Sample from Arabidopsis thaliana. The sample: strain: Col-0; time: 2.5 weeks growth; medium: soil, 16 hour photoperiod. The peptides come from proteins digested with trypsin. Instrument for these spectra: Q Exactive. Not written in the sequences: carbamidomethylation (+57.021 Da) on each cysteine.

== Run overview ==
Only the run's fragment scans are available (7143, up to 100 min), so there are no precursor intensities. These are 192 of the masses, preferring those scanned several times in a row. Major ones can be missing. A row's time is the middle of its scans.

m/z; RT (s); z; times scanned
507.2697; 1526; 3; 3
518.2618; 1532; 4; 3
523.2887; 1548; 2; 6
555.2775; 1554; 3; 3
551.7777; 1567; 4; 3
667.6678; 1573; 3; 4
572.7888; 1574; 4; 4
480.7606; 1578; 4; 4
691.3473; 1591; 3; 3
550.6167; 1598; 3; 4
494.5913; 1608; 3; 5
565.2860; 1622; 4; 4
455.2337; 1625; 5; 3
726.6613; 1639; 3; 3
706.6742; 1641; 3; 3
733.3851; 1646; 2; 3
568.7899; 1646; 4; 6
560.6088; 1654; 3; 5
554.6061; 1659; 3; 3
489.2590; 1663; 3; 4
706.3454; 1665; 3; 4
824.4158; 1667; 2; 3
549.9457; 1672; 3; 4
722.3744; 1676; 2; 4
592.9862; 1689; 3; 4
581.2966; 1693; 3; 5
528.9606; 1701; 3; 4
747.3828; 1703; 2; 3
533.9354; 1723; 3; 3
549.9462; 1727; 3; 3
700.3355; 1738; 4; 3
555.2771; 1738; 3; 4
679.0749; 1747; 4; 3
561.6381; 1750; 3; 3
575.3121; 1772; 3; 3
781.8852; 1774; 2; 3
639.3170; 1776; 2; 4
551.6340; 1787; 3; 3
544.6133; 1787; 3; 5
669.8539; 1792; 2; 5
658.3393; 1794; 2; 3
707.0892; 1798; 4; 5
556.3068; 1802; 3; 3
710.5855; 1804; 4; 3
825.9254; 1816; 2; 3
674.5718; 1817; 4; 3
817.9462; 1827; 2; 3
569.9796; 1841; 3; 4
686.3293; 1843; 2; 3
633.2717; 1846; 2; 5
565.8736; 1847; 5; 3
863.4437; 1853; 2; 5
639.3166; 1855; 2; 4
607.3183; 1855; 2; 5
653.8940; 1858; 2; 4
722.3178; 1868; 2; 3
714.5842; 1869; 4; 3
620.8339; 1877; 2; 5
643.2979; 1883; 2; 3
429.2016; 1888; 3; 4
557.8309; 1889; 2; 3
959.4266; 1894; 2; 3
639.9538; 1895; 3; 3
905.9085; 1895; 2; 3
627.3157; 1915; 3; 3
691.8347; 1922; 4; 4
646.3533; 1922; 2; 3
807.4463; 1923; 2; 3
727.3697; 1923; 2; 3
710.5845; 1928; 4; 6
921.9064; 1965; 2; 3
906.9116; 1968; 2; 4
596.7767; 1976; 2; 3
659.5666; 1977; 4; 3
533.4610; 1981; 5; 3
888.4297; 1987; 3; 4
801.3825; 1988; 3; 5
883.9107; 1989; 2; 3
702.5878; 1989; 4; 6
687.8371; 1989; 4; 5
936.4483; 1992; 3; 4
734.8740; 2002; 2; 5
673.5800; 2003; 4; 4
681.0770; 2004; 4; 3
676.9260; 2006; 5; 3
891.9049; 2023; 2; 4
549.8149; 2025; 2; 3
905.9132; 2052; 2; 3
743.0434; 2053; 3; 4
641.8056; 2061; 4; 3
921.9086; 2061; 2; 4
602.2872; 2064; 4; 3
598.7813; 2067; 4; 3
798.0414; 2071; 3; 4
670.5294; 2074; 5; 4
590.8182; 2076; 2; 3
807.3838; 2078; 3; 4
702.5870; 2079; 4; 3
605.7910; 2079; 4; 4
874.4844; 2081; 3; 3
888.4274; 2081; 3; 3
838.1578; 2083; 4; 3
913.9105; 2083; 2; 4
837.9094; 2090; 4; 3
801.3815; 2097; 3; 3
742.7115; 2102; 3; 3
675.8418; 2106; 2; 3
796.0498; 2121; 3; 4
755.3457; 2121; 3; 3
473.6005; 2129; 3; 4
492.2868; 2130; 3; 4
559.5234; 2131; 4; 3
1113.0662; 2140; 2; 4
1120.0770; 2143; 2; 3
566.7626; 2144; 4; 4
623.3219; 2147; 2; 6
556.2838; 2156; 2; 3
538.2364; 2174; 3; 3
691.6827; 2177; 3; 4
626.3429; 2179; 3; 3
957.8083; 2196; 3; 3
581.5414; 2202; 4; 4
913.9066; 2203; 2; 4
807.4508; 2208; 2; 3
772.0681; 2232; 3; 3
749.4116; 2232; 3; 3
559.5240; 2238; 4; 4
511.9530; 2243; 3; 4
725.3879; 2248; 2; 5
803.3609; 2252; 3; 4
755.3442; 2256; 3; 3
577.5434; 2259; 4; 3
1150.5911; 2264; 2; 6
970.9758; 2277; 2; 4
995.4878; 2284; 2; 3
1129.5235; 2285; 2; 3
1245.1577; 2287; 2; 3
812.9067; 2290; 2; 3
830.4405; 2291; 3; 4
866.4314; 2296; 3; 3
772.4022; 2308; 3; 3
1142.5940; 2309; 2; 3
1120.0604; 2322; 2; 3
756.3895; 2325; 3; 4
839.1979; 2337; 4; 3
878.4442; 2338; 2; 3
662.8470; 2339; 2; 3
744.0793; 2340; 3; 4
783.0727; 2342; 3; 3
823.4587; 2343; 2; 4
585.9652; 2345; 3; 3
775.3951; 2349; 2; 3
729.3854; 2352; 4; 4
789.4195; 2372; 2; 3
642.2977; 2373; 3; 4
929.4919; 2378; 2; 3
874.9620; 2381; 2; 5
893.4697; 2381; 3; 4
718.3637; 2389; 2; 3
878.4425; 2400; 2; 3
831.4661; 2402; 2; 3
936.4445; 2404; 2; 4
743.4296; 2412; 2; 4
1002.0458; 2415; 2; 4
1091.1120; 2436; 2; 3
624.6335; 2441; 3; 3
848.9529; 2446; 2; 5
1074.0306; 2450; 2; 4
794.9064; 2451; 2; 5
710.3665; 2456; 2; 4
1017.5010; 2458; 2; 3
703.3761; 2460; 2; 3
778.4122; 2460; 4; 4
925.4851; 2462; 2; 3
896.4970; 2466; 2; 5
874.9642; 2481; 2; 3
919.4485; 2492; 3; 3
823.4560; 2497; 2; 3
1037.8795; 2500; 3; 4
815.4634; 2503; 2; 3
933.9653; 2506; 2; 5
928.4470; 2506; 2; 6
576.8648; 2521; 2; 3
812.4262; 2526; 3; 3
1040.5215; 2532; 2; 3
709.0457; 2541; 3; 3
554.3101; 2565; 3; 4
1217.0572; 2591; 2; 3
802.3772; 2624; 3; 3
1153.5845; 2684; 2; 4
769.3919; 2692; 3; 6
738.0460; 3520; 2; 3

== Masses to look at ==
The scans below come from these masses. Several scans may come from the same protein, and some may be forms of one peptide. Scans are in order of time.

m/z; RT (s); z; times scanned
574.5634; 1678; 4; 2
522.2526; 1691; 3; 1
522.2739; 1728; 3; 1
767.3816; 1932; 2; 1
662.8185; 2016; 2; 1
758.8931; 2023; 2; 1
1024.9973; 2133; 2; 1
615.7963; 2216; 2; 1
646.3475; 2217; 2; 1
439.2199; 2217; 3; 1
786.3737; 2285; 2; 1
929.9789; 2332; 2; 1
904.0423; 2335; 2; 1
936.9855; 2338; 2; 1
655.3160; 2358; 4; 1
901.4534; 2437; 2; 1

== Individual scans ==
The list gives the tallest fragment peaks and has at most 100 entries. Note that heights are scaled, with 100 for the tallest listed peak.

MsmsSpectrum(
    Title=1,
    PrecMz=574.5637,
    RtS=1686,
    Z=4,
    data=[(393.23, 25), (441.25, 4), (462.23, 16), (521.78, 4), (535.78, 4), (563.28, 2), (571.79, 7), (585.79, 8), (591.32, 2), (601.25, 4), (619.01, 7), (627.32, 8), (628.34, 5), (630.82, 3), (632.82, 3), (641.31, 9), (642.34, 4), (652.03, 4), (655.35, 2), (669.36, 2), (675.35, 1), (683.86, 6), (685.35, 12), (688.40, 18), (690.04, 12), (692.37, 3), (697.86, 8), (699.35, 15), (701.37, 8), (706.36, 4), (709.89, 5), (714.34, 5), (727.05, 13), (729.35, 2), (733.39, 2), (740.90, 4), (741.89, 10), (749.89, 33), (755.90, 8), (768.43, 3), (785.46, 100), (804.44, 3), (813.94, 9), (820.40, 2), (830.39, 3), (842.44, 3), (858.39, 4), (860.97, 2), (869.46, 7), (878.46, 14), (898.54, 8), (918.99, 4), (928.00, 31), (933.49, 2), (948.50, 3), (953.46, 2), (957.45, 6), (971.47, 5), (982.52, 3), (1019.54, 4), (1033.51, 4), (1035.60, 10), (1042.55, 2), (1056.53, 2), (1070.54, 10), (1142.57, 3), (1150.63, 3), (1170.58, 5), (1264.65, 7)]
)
Assignments: 785.46 y7, 749.89 y13²⁺, 928.00 y16²⁺, 393.23 y7²⁺, 688.40 y6, 462.23 y4, 699.35 b12²⁺, 878.46 y15²⁺, 690.04 y18³⁺, 1035.60 y9, 813.94 y14²⁺, 898.54 y8, 701.37 y12²⁺, 755.90 b13²⁺, 1264.65 y11, 619.01 y16³⁺, 869.46 y15-H2O²⁺, 714.34 internal PHNDHL, 601.25 internal PHNDH, 740.90 y13-H2O²⁺, 918.99 y16-H2O²⁺, 441.25 b4, 652.03 y17³⁺, 768.43 y7-NH3, 1150.63 y10, 630.82 b11²⁺, 692.37 y12-H2O²⁺, 860.97 b15²⁺, 669.36 b6
Match: VQNVVEKPHNDHLPLLEASR (near certain)

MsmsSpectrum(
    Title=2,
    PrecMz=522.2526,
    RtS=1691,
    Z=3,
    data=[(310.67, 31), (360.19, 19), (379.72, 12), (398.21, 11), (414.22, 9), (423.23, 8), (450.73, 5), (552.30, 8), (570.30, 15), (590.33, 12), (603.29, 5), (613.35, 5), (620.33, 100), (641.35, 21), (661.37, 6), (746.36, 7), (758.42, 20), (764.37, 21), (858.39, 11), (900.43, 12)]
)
Assignments: 620.33 y5, 641.35 b6, 764.37 y7, 360.19 y3, 570.30 b5, 858.39 b8, 552.30 b5-H2O, 746.36 y7-H2O, 603.29 y5-NH3, 613.35 a6
Match: FHLTAACGSPYGQR (very likely)

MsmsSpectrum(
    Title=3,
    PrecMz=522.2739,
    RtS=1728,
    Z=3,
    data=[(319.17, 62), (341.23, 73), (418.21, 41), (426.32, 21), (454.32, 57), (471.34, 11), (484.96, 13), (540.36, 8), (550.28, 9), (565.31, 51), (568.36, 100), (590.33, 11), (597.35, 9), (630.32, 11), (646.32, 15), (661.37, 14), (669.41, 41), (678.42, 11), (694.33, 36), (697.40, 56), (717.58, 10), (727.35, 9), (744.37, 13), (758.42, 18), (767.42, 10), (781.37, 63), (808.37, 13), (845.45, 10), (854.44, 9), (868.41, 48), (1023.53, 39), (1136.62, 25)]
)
Assignments: 568.36 b5, 341.23 b3, 781.37 y7, 454.32 b4, 697.40 b6, 565.31 y5, 868.41 y8, 669.41 a6, 694.33 y6, 426.32 a4, 767.42 b7-NH3, 854.44 b8-NH3
Match: RAILNESSEFVGDK (near certain)

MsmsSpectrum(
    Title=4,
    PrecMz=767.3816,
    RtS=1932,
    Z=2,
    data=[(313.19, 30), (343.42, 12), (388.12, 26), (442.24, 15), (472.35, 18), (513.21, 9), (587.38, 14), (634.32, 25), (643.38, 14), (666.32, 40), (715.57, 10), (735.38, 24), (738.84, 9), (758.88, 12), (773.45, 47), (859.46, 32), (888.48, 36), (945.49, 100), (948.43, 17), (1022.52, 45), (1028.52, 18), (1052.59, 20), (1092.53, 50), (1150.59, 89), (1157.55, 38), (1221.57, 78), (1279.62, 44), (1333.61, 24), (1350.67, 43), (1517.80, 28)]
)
Assignments: 945.49 y9, 1221.57 y11, 1092.53 y10, 773.45 y7, 666.32 y12-H2O²⁺, 888.48 y8, 313.19 b3, 735.38 precursor-CH4SO²⁺, 472.35 y4, 1028.52 y10-CH4SO, 587.38 y5
Match: ALQEM[+15.9949]GN[+0.9840]GEDLLVK (near certain)

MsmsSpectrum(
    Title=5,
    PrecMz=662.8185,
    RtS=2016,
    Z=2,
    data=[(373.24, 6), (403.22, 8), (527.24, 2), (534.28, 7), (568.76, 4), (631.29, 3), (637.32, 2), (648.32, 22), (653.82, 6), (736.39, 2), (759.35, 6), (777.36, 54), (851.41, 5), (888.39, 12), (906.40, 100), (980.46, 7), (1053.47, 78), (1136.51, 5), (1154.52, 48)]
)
Assignments: 906.40 y7, 1053.47 y8, 777.36 y6, 1154.52 y9, 648.32 y5, 888.39 y7-H2O, 403.22 y3, 534.28 y4, 759.35 y6-H2O, 653.82 precursor-H2O²⁺, 1136.51 y9-H2O, 568.76 y9-H2O²⁺, 631.29 y5-NH3, 527.24 y8²⁺
Match: GLTFEENMVER (near certain)

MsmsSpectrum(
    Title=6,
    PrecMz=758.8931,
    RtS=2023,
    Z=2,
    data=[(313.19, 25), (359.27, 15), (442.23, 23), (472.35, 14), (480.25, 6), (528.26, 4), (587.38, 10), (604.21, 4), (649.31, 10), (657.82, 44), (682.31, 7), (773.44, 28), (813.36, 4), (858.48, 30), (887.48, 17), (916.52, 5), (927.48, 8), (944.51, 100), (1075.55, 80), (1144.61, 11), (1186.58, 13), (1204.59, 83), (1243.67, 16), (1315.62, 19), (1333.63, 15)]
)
Compared with scan 4, the neutral mass is about 16.98 Da lighter. The peaks in common include scan 4's b3, y4, y5 and y7. Shifted by that mass: that scan's y10 to 1075.55, y11 to 1204.59.
Assignments: 944.51 y9, 1204.59 y11, 1075.55 y10, 657.82 y12-H2O²⁺, 773.44 y7, 313.19 b3, 442.23 b4, 1315.62 y12-NH3, 887.48 y8, 472.35 y4, 1186.58 y11-H2O, 587.38 y5, 927.48 y9-NH3
Match: ALQEMGNGEDLLVK (near certain)

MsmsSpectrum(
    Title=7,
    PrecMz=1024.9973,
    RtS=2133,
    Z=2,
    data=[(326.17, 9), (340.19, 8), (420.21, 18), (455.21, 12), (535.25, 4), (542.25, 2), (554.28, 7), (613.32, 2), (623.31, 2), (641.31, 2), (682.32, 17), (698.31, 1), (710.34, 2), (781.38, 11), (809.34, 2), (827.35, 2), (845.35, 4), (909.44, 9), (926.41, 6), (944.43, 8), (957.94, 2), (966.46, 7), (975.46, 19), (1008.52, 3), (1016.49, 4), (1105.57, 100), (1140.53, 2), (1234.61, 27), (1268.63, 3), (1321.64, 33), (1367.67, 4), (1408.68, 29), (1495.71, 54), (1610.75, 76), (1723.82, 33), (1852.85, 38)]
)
Assignments: 1105.57 y10, 1610.75 y15, 1495.71 y14, 1852.85 y17, 1321.64 y12, 1723.82 y16, 1408.68 y13, 1234.61 y11, 975.46 y18²⁺, 682.32 y6, 455.21 internal PELD, 781.38 y7, 909.44 y8, 326.17 b3, 944.43 b9, 340.19 internal PEL, 554.28 b5, 966.46 y18-H2O²⁺, 926.41 b9-H2O, 1367.67 b13, 1016.49 precursor-NH3²⁺, 535.25 y5, 1008.52 y9, 542.25 internal PELDS, 641.31 b6, 710.34 b7-H2O, 613.32 a6, 1140.53 b11, 623.31 b6-H2O
Match: VPELDSSSEPVQVFDGSTR (near certain)

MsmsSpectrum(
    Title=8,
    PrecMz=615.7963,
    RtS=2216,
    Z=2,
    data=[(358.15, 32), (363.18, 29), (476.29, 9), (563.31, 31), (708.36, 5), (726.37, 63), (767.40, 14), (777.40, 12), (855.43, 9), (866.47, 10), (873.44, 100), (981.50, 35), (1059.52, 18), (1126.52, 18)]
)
Assignments: 873.44 y7, 726.37 y6, 358.15 b3, 563.31 y5, 363.18 y3, 1059.52 y8, 855.43 y7-H2O, 708.36 y6-H2O
Match: NGWFYSLSEK (near certain)

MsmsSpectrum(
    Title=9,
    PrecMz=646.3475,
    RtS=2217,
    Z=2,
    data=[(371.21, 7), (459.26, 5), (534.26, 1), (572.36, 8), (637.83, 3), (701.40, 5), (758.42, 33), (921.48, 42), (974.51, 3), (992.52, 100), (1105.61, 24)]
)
Assignments: 992.52 y9, 921.48 y8, 758.42 y7, 1105.61 y10, 572.36 y5, 371.21 b3, 701.40 y6, 459.26 y4, 974.51 y9-H2O, 637.83 precursor-NH3²⁺
Match: WLAYGEIINGR (near certain)

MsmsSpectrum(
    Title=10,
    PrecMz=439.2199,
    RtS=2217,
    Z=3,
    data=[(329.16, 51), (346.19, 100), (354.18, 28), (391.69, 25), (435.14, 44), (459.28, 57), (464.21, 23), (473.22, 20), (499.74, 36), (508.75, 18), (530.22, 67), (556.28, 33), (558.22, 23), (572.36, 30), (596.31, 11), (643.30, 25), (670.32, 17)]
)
Assignments: 329.16 y3-NH3, 499.74 y9-H2O²⁺, 556.28 y10-H2O²⁺, 572.36 y5, 354.18 y6-H2O²⁺, 391.69 y7²⁺, 464.21 y8-H2O²⁺, 473.22 y8²⁺, 508.75 y9²⁺
Match: WLAYGEIINGR + an aluminium ion in place of three protons (+23.958 Da) (site open) (toss-up)

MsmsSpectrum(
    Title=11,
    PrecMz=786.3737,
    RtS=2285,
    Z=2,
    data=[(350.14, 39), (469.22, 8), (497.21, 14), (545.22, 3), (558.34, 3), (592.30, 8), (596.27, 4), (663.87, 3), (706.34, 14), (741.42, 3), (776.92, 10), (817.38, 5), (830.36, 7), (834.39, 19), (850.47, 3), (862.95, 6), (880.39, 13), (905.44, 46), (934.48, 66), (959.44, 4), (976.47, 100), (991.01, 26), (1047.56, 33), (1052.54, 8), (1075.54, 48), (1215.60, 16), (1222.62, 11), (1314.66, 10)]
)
Assignments: 976.47 y8, 1075.54 y9, 905.44 y7, 350.14 b3, 834.39 y6, 497.21 b4, 706.34 y5, 1222.62 y10, 592.30 y4, 817.38 y6-NH3, 959.44 y8-NH3, 596.27 b5
Match: SDFFVAAQNCWVK (near certain)

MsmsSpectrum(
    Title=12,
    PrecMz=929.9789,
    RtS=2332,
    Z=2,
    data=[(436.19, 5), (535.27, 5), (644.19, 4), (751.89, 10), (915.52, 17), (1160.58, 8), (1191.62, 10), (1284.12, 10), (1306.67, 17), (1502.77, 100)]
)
Assignments: 1502.77 y13, 1306.67 y11, 915.52 y8, 751.89 y13²⁺, 1191.62 y10, 436.19 y3, 535.27 y4
Match: GEAVPVDFEGPILVCTR (very likely)

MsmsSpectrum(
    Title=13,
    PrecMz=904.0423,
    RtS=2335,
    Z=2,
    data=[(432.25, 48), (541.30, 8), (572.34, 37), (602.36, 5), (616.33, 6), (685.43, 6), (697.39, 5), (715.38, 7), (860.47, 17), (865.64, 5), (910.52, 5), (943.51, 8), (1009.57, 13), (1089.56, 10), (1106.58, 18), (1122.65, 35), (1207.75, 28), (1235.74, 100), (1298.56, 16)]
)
Assignments: 1235.74 b11, 572.34 y5, 1122.65 b10, 1207.75 a11, 1009.57 b9, 685.43 y6
Match: AERPELLTVILPQSLK (very likely)

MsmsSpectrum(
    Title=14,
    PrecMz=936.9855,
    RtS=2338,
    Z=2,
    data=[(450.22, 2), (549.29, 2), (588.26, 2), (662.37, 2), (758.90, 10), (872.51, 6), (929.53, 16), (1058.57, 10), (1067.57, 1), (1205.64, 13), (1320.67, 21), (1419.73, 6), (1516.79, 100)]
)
Relative to scan 12, the neutral mass is about 14.01 Da heavier. Moved by the same mass, divided by the ion's charge: scan 12's y8 to 929.53, y10 to 1205.64, y11 to 1320.67, y13 to 1516.79, y13²⁺ to 758.90.
Assignments: 1516.79 y13, 1320.67 y11, 929.53 y8, 1205.64 y10, 758.90 y13²⁺, 1058.57 y9, 872.51 y7, 1419.73 y12, 450.22 y3, 662.37 y5
Match: GEAVPVDFEGPILVCTR[+14.0157] (very likely)

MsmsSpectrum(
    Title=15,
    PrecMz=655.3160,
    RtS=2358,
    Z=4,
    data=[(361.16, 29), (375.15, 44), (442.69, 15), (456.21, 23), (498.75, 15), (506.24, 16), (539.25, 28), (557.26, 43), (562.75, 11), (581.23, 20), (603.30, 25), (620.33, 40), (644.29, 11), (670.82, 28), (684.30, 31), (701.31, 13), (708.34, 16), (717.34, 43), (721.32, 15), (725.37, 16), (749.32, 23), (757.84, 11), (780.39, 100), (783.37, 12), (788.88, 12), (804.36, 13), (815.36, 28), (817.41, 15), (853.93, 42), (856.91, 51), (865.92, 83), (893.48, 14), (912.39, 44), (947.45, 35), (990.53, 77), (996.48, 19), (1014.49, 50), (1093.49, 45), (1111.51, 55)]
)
Assignments: 865.92 y16²⁺, 1111.51 y10-NH3, 856.91 y16-H2O²⁺, 1014.49 y9, 947.45 y17²⁺, 603.30 internal PFFNP, 996.48 y9-H2O, 708.34 b9-NH3, 725.37 b9, 506.24 internal PFFN, 804.36 y7, 788.88 y14²⁺
Match: GLAGSGNPAYPGGPFFNPLGFGKDEK with an aluminium ion in place of three protons (+23.958 Da); the site is not settled (toss-up)

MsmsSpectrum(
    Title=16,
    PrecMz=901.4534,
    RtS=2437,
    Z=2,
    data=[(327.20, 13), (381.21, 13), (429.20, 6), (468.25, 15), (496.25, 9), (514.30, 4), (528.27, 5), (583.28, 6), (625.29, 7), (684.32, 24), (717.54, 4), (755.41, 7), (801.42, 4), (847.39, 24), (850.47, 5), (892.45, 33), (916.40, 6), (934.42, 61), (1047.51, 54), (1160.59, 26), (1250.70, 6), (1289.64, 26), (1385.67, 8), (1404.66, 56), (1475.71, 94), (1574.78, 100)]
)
Assignments: 1574.78 y14, 1475.71 y13, 934.42 y8, 1404.66 y12, 1047.51 y9, 892.45 precursor-H2O²⁺, 1160.59 y10, 1289.64 y11, 847.39 y7, 684.32 y6, 468.25 y4, 381.21 y3, 327.20 b3, 496.25 b5-NH3, 625.29 b6-NH3, 755.41 b7, 916.40 y8-H2O, 429.20 internal ADEL, 583.28 y5, 850.47 b8-H2O
Match: QVVADELLSYTDSFSK (near certain)

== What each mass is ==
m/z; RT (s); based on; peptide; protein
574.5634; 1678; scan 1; VQNVVEKPHNDHLPLLEASR; hypothetical protein (A0A7G2EHY1)
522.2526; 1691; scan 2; FHLTAACGSPYGQR; At3g05625 (Q8GUK5)
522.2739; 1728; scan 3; RAILNESSEFVGDK; CTIMC
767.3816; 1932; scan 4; ALQEM[+15.9949]GN[+0.9840]GEDLLVK; hypothetical protein (A0A7G2DTK3)
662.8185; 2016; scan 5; GLTFEENMVER; hypothetical protein (A0A7G2DTK3)
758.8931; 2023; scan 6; ALQEMGNGEDLLVK; hypothetical protein (A0A7G2DTK3)
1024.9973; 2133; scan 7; VPELDSSSEPVQVFDGSTR; GSTL2
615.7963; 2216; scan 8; NGWFYSLSEK; hypothetical protein (A0A7G2DTK3)
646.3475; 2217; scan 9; WLAYGEIINGR; LHCA3
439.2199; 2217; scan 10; WLAYGEIINGR plus an aluminium ion in place of three protons (+23.958 Da), site not determined (only a guess); LHCA3, if the peptide is right
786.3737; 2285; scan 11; SDFFVAAQNCWVK; CTIMC
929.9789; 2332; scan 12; GEAVPVDFEGPILVCTR; hypothetical protein (A0A7G2DTK3)
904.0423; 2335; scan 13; AERPELLTVILPQSLK; hypothetical protein (A0A7G2EHY1)
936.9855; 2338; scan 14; GEAVPVDFEGPILVCTR[+14.0157]; hypothetical protein (A0A7G2DTK3)
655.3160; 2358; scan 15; GLAGSGNPAYPGGPFFNPLGFGKDEK plus an aluminium ion in place of three protons (+23.958 Da), site not determined (only a guess); LHCA3, if the peptide is right
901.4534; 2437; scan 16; QVVADELLSYTDSFSK; GSTL2

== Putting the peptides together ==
- Scans 1 and 13: 2 peptides of hypothetical protein (AT9943_LOCUS9372, A0A7G2EHY1). These scans cover residues 122-137 and 150-169 of its 426 residues.
- Scans 3 and 11: 2 peptides of Triosephosphate isomerase, cytosolic (CTIMC, P48491). These scans cover residues 58-70 and 100-113 of its 254 residues.
- Scans 4, 5, 6, 8, 12 and 14: 4 peptides of hypothetical protein (AT9943_LOCUS1391, A0A7G2DTK3). These scans cover residues 68-81, 83-99, 249-259 and 281-290 of its 404 residues.
- Scans 7 and 16: 2 peptides of Glutathione S-transferase L2, chloroplastic (GSTL2, Q9M2W2). These scans cover residues 64-82 and 169-184 of its 292 residues.